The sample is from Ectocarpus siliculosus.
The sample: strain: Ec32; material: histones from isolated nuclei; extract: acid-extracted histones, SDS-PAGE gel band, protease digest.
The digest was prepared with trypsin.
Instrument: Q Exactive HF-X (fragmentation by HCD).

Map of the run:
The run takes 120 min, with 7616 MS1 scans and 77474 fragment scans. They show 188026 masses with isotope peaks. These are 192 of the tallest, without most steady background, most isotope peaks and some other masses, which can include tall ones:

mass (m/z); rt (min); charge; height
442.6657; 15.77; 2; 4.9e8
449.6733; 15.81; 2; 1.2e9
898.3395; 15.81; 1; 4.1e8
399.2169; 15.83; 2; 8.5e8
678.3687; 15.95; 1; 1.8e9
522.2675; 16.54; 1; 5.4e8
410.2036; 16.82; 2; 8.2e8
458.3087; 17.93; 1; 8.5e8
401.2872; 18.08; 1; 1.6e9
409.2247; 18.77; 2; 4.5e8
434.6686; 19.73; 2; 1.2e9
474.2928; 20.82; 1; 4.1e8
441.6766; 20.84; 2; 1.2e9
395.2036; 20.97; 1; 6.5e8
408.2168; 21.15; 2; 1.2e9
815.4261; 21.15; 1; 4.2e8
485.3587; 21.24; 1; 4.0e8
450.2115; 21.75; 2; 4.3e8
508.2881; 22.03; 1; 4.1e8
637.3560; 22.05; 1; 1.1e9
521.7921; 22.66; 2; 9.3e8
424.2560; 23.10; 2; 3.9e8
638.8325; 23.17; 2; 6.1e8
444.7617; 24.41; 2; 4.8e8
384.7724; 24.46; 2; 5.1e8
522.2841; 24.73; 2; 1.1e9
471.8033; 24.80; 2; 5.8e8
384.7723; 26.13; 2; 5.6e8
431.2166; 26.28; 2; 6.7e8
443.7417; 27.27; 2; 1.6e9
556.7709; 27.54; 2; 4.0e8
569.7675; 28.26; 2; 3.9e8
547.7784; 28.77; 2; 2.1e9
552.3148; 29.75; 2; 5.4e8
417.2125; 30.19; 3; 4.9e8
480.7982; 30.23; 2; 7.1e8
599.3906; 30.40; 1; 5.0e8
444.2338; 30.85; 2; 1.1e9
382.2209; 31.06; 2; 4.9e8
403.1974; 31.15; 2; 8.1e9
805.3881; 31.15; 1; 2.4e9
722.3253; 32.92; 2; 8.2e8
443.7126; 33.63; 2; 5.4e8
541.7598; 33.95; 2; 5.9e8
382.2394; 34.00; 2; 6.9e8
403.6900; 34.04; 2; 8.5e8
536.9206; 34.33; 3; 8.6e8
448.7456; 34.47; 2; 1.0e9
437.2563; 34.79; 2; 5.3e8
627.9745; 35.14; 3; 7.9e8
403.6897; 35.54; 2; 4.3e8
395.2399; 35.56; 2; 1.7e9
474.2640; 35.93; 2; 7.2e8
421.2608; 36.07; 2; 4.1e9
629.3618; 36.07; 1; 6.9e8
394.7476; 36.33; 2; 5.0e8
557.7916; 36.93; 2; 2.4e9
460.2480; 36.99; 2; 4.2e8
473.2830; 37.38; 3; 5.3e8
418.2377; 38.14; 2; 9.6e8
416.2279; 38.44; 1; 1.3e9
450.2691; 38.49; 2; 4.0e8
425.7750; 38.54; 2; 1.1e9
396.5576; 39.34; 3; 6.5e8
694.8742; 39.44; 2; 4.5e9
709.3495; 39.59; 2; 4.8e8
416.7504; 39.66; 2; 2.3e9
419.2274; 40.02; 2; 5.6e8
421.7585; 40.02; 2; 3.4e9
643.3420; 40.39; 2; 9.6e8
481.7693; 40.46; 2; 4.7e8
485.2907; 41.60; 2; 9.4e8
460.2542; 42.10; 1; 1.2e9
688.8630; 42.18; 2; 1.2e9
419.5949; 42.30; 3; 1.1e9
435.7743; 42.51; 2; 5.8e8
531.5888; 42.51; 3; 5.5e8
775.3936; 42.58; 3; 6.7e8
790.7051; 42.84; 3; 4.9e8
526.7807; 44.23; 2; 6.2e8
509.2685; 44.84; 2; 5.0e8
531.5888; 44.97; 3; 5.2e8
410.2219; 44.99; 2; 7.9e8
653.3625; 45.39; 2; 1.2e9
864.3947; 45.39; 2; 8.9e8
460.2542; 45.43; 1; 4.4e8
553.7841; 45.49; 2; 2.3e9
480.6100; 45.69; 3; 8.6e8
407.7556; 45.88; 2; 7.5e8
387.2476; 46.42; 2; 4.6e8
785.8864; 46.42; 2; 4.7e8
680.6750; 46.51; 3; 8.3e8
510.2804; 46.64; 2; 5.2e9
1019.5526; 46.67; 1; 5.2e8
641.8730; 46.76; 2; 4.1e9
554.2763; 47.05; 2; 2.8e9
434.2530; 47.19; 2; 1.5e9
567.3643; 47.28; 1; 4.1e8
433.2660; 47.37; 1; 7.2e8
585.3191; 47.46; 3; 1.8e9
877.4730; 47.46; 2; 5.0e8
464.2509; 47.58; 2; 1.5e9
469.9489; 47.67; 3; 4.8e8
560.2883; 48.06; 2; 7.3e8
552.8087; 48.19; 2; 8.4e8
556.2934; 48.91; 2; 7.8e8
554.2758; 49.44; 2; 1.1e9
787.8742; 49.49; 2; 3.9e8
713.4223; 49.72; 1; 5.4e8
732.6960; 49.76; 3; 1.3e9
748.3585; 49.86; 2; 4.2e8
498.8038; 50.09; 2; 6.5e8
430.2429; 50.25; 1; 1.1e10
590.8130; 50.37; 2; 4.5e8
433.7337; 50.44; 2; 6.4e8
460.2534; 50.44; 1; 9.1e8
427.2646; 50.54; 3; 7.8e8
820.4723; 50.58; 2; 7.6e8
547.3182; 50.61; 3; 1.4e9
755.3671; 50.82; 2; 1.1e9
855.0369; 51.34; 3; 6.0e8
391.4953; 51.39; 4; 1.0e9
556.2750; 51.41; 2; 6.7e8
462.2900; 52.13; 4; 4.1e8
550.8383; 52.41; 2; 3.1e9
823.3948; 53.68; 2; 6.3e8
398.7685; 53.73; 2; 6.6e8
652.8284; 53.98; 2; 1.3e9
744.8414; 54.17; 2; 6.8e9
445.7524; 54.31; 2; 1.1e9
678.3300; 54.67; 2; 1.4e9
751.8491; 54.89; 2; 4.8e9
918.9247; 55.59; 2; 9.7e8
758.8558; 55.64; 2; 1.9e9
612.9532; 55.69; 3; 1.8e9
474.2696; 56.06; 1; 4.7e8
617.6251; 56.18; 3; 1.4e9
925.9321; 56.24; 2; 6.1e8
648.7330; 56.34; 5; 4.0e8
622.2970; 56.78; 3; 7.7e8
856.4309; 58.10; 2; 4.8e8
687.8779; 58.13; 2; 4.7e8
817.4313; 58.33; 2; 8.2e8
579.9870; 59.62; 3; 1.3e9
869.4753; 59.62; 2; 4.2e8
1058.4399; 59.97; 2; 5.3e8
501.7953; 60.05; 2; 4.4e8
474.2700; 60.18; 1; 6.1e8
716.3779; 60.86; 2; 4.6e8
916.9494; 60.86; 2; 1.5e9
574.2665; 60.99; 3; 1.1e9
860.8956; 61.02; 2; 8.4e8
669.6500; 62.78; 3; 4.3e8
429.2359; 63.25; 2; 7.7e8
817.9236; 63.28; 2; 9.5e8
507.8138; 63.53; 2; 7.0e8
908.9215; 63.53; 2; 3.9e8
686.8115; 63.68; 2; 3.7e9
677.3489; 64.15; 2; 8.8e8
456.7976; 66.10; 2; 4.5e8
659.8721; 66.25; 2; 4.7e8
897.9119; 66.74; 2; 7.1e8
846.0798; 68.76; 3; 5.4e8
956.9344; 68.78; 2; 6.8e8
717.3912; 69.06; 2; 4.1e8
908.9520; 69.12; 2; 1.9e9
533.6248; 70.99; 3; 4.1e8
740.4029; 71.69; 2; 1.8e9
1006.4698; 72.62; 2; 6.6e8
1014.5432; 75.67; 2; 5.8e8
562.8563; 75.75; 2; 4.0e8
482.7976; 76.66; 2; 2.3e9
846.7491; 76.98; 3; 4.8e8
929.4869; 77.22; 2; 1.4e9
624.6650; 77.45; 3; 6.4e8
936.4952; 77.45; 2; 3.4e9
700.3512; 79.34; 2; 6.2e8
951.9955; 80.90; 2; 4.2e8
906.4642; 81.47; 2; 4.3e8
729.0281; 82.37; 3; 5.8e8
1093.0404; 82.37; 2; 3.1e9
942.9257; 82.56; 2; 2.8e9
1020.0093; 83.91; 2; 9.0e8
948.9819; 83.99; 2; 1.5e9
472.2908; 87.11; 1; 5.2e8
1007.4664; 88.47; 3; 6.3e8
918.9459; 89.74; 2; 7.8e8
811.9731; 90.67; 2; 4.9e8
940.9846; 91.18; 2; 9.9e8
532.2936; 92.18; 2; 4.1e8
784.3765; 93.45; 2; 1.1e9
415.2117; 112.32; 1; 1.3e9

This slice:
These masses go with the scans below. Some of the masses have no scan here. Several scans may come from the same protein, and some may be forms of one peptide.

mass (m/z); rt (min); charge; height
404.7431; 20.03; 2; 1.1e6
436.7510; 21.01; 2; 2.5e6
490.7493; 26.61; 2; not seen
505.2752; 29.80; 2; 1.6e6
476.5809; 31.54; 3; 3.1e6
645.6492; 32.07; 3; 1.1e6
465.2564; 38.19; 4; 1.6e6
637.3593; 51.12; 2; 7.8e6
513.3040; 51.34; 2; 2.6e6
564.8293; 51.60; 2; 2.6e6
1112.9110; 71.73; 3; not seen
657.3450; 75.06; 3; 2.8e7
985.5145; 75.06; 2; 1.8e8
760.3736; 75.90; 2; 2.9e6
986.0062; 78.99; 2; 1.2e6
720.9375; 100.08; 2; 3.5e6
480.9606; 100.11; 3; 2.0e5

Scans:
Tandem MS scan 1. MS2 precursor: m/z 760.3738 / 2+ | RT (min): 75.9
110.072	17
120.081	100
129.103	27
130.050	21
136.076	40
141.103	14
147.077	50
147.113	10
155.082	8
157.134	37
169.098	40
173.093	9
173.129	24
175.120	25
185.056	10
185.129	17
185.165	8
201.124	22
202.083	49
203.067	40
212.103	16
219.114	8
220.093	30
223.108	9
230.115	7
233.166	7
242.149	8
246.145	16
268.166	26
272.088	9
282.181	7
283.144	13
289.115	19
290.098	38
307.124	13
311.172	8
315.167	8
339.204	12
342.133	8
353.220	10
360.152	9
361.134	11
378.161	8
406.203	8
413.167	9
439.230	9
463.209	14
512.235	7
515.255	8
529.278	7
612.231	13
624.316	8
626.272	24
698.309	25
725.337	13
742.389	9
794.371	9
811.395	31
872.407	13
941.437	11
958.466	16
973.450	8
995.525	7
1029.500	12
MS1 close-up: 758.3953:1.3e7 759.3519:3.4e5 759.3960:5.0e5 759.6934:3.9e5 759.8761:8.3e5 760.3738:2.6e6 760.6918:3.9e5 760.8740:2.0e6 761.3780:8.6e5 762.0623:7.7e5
Best hit: AIPAVGNSGDLFASNS - strong
Identified fragments:
immonium F: 120.081
a2: 157.134
b2: 185.129
y2-H2O: 202.083
y2-NH3: 203.067
y2: 220.093
int PAV: 268.166
b3: 282.181
y3-H2O: 289.115
y3-NH3: 290.098
y3: 307.124
b4: 353.220
y4-H2O: 360.152
y4-NH3: 361.134
y4: 378.161
int PAVGN: 439.230
b11: 995.525

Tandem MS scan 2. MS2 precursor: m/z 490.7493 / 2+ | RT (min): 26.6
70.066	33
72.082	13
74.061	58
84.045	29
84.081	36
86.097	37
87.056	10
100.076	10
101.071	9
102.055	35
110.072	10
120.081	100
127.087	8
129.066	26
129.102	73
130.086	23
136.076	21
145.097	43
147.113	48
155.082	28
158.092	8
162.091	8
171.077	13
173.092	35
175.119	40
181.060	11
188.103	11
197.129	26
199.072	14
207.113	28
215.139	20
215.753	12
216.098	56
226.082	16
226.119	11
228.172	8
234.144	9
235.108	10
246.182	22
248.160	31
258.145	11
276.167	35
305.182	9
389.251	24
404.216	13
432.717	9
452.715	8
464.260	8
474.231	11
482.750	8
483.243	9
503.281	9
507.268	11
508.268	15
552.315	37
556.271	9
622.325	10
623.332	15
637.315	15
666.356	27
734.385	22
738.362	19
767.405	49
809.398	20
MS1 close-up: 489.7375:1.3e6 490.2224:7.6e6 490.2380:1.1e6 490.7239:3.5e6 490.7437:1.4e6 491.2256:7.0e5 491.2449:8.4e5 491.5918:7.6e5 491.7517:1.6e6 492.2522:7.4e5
Best hit: EITSSGSATK - moderate
Identified fragments:
immonium T: 74.061
immonium E-H2O: 84.045
immonium K-NH3: 84.081
immonium L/I: 86.097
a1: 102.055
y1-H2O: 129.102
y1-NH3: 130.086
y1: 147.113
a2: 215.139
y2: 248.160
y7: 637.315
y8: 738.362

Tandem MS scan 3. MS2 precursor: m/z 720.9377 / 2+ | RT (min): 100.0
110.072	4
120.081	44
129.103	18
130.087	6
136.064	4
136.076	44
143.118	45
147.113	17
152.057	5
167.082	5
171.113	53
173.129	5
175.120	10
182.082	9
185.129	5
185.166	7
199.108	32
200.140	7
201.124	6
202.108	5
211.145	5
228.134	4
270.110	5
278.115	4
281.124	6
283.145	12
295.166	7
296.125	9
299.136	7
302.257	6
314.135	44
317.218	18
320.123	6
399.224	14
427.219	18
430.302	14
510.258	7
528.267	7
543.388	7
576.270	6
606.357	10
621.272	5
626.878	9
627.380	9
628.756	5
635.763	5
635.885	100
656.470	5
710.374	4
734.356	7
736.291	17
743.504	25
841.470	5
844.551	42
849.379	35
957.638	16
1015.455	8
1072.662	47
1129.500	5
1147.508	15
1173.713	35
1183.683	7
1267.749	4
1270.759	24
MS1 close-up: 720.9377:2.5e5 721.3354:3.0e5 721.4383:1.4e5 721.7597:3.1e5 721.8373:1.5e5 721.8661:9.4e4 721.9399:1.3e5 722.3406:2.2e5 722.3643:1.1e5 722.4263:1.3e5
Best hit: AVPTDLTSLLLGLK - very strong
Identified fragments:
y1-H2O: 129.103
y1-NH3: 130.087
a2: 143.118
y1: 147.113
b2: 171.113
int SL-CO: 173.129
int PT: 199.108
int SL: 201.124
int PTD-H2O: 296.125
int PTD: 314.135
y3: 317.218
int PTDL: 427.219
y4: 430.302
int PTDLT: 528.267
y5: 543.388
y12-H2O²⁺: 626.878
y12-H2O²⁺ isotope: 627.380
y12²⁺: 635.885
y6: 656.470
y7: 743.504
y8: 844.551
y9: 957.638
y10: 1072.662
y11: 1173.713
y12: 1270.759

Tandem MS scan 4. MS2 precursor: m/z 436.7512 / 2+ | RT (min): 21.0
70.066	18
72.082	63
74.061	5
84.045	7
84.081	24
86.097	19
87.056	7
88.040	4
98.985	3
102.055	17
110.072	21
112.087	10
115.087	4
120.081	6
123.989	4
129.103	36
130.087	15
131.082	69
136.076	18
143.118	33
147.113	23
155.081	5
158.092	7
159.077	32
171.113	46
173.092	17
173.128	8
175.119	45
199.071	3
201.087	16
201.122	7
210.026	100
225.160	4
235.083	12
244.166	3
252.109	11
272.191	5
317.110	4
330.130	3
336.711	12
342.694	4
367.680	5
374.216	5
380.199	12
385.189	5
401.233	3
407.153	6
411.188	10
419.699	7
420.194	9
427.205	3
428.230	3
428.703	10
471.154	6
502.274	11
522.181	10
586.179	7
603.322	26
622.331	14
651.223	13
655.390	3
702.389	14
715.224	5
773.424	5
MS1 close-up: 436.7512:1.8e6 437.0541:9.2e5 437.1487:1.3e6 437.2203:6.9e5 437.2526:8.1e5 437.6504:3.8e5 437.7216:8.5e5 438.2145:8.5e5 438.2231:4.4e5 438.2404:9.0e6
Best hit: VAVTQQAR - very strong
Identified fragments:
immonium V: 72.082
immonium T: 74.061
immonium Q-NH3: 84.045
immonium R-NH3: 112.087
a2: 143.118
y1-NH3: 158.092
b2: 171.113
y1: 175.119
y6-H2O²⁺: 342.694
y3: 374.216
y4: 502.274
y5: 603.322
y6: 702.389
y7: 773.424

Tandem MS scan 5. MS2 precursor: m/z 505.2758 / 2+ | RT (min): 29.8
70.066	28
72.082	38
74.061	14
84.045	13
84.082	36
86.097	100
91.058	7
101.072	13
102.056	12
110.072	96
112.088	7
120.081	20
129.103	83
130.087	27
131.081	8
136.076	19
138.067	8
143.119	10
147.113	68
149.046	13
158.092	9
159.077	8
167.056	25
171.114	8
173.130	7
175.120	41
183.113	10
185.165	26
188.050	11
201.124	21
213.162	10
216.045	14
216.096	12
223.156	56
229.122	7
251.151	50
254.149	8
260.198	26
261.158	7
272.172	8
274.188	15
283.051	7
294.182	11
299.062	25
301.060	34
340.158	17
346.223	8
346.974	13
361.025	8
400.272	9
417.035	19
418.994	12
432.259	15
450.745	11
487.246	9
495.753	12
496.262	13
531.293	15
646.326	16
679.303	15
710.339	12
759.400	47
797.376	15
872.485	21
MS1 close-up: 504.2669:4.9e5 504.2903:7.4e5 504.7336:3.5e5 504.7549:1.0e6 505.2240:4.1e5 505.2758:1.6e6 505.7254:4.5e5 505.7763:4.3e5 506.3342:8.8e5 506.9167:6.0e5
Best hit: HLLDQEVR - very strong
Identified fragments:
immonium V: 72.082
immonium E-H2O: 84.045
immonium L/I: 86.097
immonium Q: 101.072
immonium E: 102.056
immonium H: 110.072
immonium R-NH3: 112.088
y1-NH3: 158.092
y1: 175.120
a2: 223.156
b2: 251.151
y2: 274.188
b3-H2O: 346.223
y4: 531.293
y6: 759.400
y7: 872.485

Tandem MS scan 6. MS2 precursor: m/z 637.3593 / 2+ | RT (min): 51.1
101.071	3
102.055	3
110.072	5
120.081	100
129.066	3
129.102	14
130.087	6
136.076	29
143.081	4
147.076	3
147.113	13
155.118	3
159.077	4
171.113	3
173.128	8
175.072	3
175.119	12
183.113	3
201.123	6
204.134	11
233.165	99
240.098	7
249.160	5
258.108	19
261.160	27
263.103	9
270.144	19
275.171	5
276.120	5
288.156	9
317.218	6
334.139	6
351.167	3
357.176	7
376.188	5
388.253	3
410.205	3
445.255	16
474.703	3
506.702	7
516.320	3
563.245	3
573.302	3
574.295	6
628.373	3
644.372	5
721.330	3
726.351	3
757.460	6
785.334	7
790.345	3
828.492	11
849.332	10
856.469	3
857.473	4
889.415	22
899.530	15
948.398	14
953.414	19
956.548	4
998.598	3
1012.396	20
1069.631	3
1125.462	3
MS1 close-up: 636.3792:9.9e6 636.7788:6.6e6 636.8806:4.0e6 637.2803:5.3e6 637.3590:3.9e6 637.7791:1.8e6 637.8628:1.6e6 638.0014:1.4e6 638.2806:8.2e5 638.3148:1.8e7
Best hit: SSTVAALQQLGAK - very strong
Identified fragments:
immonium Q: 101.071
y1-H2O: 129.102
y1-NH3: 130.087
a2: 147.076
y1: 147.113
b2: 175.072
y2-NH3: 201.123
b3-H2O: 258.108
y3: 275.171
b3: 276.120
b4-H2O: 357.176
y4: 388.253
y5: 516.320
y6: 644.372
y7: 757.460
y8: 828.492
y9: 899.530
y10: 998.598

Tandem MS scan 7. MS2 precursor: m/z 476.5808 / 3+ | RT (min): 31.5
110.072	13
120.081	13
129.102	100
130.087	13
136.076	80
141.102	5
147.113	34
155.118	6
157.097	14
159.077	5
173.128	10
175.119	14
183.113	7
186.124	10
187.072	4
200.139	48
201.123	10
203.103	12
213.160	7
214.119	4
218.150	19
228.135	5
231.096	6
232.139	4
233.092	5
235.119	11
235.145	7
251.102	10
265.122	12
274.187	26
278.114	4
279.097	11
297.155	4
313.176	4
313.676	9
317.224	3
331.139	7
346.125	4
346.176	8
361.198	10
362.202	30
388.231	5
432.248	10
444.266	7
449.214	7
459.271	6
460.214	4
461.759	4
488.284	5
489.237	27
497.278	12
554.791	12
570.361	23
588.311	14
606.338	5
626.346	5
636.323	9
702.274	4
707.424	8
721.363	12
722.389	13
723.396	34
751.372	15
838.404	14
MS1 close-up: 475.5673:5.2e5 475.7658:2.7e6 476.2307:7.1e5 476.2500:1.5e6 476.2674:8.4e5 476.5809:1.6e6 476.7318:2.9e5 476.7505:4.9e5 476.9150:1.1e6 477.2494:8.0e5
Best hit: GVYDASQHPGVVAK - very strong
Identified fragments:
immonium H: 110.072
a2: 129.102
y1-NH3: 130.087
immonium Y: 136.076
y1: 147.113
b2: 157.097
int AS: 159.077
int DA: 187.072
y2-H2O: 200.139
y2-NH3: 201.123
y2: 218.150
int HP: 235.119
int YD-CO: 251.102
int YD: 279.097
y9²⁺: 461.759
y10²⁺: 497.278
y11²⁺: 554.791
y6: 570.361
y12²⁺: 636.323
y7: 707.424
Probably co-isolated: TEDFAAAAR, charge 2, m/z 476.23; its peaks: y1 175.119, b2 231.096, b3 346.125, y4 388.231, y5 459.271, y6 606.338, y7 721.363

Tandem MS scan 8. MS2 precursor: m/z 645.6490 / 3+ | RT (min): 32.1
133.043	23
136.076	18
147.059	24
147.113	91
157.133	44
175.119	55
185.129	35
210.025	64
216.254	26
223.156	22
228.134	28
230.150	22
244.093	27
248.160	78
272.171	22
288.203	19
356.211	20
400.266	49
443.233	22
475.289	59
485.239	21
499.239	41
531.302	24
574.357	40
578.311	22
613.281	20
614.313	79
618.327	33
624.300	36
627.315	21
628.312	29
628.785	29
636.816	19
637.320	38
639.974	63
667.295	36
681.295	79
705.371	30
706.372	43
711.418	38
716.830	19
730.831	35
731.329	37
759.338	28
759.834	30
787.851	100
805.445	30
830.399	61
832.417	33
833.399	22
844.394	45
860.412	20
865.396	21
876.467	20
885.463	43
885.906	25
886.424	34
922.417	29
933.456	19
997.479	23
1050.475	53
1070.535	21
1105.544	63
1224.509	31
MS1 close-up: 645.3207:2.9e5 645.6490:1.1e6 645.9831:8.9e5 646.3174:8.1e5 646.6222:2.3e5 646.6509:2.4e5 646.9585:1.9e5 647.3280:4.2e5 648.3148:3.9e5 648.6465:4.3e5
Best hit: RLFNSSC(cam)GQC(pam)HVGGITK - strong
Identified fragments:
immonium C(cam): 133.043
y1: 147.113
int GGI: 228.134
y2-H2O: 230.150
y2: 248.160
y7²⁺: 356.211
y8²⁺: 443.233
y5: 475.289
b4: 531.302
y6: 574.357
b5: 618.327
prec-NH3³⁺: 639.974
b11²⁺: 681.295
b6: 705.371
y7: 711.418
b12²⁺: 730.831
b12²⁺ isotope: 731.329
b13²⁺: 759.338
y14²⁺: 759.834
b14²⁺: 787.851
b15²⁺: 844.394
b7: 865.396
y8: 885.463
b16-H2O²⁺: 885.906
b8: 922.417
b9: 1050.475
y10: 1070.535
b10: 1224.509

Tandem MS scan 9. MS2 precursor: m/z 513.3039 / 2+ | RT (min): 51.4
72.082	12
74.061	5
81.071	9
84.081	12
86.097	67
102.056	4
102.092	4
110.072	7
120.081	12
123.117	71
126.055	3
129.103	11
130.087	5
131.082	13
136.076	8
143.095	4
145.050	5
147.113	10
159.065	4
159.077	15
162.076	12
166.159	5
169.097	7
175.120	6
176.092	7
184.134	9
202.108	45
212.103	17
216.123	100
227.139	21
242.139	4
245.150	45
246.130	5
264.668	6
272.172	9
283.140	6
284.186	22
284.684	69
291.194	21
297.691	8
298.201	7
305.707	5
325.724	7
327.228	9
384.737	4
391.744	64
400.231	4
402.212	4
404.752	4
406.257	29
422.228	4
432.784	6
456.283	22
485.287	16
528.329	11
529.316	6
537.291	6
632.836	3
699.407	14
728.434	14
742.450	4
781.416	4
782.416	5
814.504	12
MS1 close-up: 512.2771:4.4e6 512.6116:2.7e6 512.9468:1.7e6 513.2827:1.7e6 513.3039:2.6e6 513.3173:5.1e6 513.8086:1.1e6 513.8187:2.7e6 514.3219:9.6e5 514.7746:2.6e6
Best hit: GGPPTVGLSLK - strong
Identified fragments:
immonium V: 72.082
immonium T: 74.061
immonium K-NH3: 84.081
immonium L/I: 86.097
y1-H2O: 129.103
y1-NH3: 130.087
y1: 147.113
b3: 212.103
y9²⁺: 456.283
y8: 814.504

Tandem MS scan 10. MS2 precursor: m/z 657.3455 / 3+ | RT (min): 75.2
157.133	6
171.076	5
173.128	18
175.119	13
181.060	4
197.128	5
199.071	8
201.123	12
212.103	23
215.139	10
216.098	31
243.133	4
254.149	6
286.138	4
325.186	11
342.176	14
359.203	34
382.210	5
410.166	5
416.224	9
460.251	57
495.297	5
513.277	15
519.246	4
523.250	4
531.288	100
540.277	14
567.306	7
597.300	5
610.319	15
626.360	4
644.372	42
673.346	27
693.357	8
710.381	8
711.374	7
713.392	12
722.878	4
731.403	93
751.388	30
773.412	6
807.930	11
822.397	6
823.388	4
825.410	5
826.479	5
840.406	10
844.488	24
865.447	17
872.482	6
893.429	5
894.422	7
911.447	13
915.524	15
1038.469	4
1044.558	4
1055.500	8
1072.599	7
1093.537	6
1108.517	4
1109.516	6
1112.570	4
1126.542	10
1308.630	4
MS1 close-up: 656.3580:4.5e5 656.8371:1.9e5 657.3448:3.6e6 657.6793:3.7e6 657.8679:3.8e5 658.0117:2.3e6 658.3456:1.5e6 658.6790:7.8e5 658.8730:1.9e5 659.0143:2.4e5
Best hit: TNPNLGLDTEALSLATPSR - very strong
Identified fragments:
int LS-CO: 173.128
y1: 175.119
b2-NH3: 199.071
int LS: 201.123
int NP: 212.103
b2: 216.098
int GLD: 286.138
int PNL: 325.186
y3-NH3: 342.176
y3: 359.203
int PNLG: 382.210
b4-NH3: 410.166
y4: 460.251
y5-H2O: 513.277
b5-NH3: 523.250
y5: 531.288
b5: 540.277
b6: 597.300
int PNLGLD: 610.319
y6-H2O: 626.360
y6: 644.372
b7-NH3: 693.357
b7: 710.381
y7-H2O: 713.392
y7: 731.403
b8: 825.410
y8-H2O: 826.479
y8: 844.488
y9: 915.524
b10-NH3: 1038.469
y10: 1044.558
b10: 1055.500
b11-H2O: 1108.517
b11-NH3: 1109.516
b11: 1126.542
b13-H2O: 1308.630

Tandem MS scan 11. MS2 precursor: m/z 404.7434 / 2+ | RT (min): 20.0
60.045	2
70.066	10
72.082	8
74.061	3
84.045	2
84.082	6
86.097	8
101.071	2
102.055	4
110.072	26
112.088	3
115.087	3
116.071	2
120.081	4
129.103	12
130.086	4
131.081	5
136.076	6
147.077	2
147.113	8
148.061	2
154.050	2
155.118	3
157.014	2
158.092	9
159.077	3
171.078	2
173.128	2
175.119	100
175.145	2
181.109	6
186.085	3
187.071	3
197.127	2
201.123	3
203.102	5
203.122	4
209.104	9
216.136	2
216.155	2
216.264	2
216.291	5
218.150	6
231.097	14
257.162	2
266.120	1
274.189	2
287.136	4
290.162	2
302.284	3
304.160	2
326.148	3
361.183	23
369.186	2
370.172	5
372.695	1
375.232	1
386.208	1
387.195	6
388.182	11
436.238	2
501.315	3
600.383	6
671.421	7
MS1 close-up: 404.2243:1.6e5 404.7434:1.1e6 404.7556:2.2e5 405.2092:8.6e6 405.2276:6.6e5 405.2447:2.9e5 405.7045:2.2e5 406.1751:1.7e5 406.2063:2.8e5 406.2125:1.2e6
Best hit: HAVQVVR - very strong
Identified fragments:
immonium V: 72.082
immonium Q-NH3: 84.045
immonium Q: 101.071
immonium H: 110.072
immonium R-NH3: 112.088
y1-NH3: 158.092
y1: 175.119
a2: 181.109
b2: 209.104
y2-NH3: 257.162
y2: 274.189
b3-H2O: 290.162
y4: 501.315
y5: 600.383
y6: 671.421

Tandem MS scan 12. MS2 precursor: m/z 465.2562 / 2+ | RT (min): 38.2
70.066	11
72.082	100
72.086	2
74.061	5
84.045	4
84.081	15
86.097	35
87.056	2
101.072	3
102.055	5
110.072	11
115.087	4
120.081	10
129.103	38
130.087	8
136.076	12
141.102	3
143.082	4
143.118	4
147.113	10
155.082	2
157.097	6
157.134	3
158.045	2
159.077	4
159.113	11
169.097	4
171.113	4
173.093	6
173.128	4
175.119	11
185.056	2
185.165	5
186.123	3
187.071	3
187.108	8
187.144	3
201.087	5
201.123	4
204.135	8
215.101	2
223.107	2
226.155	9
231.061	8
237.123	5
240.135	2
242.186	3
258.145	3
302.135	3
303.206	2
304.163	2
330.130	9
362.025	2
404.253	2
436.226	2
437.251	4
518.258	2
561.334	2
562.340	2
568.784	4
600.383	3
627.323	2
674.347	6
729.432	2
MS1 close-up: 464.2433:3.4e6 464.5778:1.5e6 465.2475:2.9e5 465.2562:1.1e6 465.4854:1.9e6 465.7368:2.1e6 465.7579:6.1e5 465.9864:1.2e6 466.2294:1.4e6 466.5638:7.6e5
Best hit: no reliable match

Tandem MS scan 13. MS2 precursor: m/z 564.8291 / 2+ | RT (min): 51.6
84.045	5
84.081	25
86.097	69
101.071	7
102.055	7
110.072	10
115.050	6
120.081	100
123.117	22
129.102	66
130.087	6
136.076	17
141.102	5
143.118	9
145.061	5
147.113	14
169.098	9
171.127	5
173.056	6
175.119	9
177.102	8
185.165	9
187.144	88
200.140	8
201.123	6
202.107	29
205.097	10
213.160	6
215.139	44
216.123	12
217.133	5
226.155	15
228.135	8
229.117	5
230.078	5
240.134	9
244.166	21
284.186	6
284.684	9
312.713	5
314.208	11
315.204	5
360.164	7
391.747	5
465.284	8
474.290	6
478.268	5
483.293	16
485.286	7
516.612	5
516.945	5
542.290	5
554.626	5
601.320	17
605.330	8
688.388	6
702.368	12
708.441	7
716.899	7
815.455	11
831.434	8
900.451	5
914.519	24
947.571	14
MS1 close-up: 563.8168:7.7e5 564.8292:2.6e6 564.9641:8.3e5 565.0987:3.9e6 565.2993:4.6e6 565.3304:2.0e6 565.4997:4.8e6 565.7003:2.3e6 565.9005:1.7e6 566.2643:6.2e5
Best hit: TIVLTPEQ(deam)VK - strong
Identified fragments:
immonium E-H2O: 84.045
immonium K-NH3: 84.081
immonium L/I: 86.097
immonium E: 102.055
y1-H2O: 129.102
y1-NH3: 130.087
y1: 147.113
a2: 187.144
b2: 215.139
b3: 314.208
y5: 601.320
y6: 702.368
y7: 815.455
y8: 914.519

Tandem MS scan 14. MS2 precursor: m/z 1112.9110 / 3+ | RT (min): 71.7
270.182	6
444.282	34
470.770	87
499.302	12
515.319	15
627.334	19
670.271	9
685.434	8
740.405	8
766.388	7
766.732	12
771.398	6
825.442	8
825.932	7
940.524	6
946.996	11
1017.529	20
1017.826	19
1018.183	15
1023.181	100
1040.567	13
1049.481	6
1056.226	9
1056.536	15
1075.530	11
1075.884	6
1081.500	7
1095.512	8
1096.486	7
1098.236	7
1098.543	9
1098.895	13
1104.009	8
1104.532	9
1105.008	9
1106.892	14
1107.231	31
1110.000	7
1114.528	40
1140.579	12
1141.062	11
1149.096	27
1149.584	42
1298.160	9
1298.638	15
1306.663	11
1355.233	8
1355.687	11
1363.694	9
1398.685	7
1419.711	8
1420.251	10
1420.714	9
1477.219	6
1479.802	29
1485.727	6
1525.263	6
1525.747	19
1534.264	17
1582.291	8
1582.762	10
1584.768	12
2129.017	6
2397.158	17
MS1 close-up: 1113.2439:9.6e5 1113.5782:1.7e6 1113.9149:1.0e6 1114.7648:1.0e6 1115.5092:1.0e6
Best hit: no confident match

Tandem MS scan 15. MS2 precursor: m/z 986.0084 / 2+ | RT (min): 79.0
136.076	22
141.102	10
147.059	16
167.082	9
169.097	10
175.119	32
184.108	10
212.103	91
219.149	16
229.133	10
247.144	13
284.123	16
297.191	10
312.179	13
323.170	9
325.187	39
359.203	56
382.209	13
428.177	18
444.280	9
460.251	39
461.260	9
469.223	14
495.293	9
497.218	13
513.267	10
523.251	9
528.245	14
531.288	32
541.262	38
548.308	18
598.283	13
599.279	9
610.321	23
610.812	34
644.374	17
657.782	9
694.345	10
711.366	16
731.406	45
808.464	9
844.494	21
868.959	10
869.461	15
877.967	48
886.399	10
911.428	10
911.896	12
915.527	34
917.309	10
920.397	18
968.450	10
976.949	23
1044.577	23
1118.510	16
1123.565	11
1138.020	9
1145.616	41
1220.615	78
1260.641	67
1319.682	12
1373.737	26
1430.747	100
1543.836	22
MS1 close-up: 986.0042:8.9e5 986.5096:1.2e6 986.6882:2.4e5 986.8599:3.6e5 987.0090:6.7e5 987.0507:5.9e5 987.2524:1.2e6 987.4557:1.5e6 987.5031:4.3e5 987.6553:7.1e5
Compared with scan 10, this peptide measures about 0.99 Da heavier. Shared peaks include that scan's y3, y4, y5, y6, y7, y8, y9 and y10. Moved by the same mass: scan 10's b5 to 541.262, b6 to 598.283, b7 to 711.366.
Best hit: TN(deam)PNLGLDTEALSLATPSR - strong
Identified fragments:
y1: 175.119
int PN-CO: 184.108
int PN: 212.103
int PNL: 325.187
y3: 359.203
int PNLG: 382.209
b4: 428.177
y4: 460.251
int PNLGL: 495.293
a5: 513.267
b5-H2O: 523.251
y5: 531.288
b5: 541.262
b6: 598.283
int PNLGLD: 610.321
y6: 644.374
b7-NH3: 694.345
b7: 711.366
y7: 731.406
y8: 844.494
y17-H2O²⁺: 868.959
y17-NH3²⁺: 869.461
y17²⁺: 877.967
y9: 915.527
y10: 1044.577
y11: 1145.616
y12: 1260.641
y13: 1373.737
y14: 1430.747
y15: 1543.836

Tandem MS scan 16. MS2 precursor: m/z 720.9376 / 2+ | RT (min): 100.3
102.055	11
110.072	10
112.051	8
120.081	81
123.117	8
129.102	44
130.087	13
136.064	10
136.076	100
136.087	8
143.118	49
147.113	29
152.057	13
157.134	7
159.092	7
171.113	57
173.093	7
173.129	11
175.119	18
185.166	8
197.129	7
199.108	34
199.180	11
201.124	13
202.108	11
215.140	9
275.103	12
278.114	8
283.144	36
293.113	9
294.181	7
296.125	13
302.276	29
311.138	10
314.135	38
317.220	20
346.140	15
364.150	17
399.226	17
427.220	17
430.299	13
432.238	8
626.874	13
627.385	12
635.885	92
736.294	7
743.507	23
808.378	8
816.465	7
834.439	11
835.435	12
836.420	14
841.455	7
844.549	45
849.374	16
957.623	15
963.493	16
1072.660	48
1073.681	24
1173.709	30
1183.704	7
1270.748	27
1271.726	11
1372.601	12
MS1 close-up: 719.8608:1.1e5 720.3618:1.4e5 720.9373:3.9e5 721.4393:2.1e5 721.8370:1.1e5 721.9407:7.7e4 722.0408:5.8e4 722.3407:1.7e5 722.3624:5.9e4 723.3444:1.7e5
Same precursor as scan 3 and at about the same time. Shared peaks include scan 3's y4, y7, y8, y9, y10, y11, y12 and y12²⁺.
Best hit: AVPTDLTSLLLGLK - very strong
Identified fragments:
y1-H2O: 129.102
y1-NH3: 130.087
a2: 143.118
y1: 147.113
b2: 171.113
int PTD-H2O: 296.125
int PTD: 314.135
y3: 317.220
int PTDL: 427.220
y4: 430.299
y12-H2O²⁺: 626.874
y12²⁺: 635.885
y7: 743.507
y8: 844.549
y9: 957.623
y10: 1072.660
y11: 1173.709
y12: 1270.748

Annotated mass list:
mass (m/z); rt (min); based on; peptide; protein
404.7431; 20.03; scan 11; HAVQVVR; Uncharacterized protein (D8LQM5)
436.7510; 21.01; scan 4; VAVTQQAR; PH domain-containing protein (D8LNW9)
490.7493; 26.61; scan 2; EITSSGSATK (uncertain); -
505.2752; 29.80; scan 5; HLLDQEVR; PH domain-containing protein (D8LNW9)
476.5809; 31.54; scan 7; GVYDASQHPGVVAK; EF-hand domain-containing protein (D8LDM0)
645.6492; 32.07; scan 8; RLFNSSC(cam)GQC(pam)HVGGITK; psbV
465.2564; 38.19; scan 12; unknown; -
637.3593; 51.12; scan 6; SSTVAALQQLGAK; EF-hand domain-containing protein (D8LDM0)
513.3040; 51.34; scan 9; GGPPTVGLSLK; Uncharacterized protein (D8LQM5)
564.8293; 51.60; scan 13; TIVLTPEQ(deam)VK; psbV
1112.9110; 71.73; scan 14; unknown; -
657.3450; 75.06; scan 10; TNPNLGLDTEALSLATPSR; psbV
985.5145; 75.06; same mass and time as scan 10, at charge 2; TNPNLGLDTEALSLATPSR; psbV
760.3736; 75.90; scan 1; AIPAVGNSGDLFASNS; EF-hand domain-containing protein (D8LDM0)
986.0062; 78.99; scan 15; TN(deam)PNLGLDTEALSLATPSR; psbV
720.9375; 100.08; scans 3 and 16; AVPTDLTSLLLGLK; EF-hand domain-containing protein (D8LDM0)
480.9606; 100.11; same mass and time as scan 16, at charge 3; AVPTDLTSLLLGLK; EF-hand domain-containing protein (D8LDM0)

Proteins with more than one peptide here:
- Scans 1, 3, 6, 7 and 16: 4 peptides of EF-hand domain-containing protein (Esi_0012_0179, D8LDM0). These scans cover residues 98-110, 218-233, 252-265 and 373-386 of its 551 residues.
- Scans 4 and 5: 2 peptides of PH domain-containing protein (Esi_0005_0256, D8LNW9). These scans cover residues 324-331 and 395-402 of its 650 residues.
- Scans 8, 10, 13 and 15: 3 peptides of Photosystem II extrinsic protein V (psbV, D1J771). These scans cover residues 42-51 and 55-90 of its 161 residues.
- Scans 9 and 11: 2 peptides of Uncharacterized protein (Esi_0006_0198, D8LQM5). These scans cover residues 353-363 and 411-417 of its 457 residues.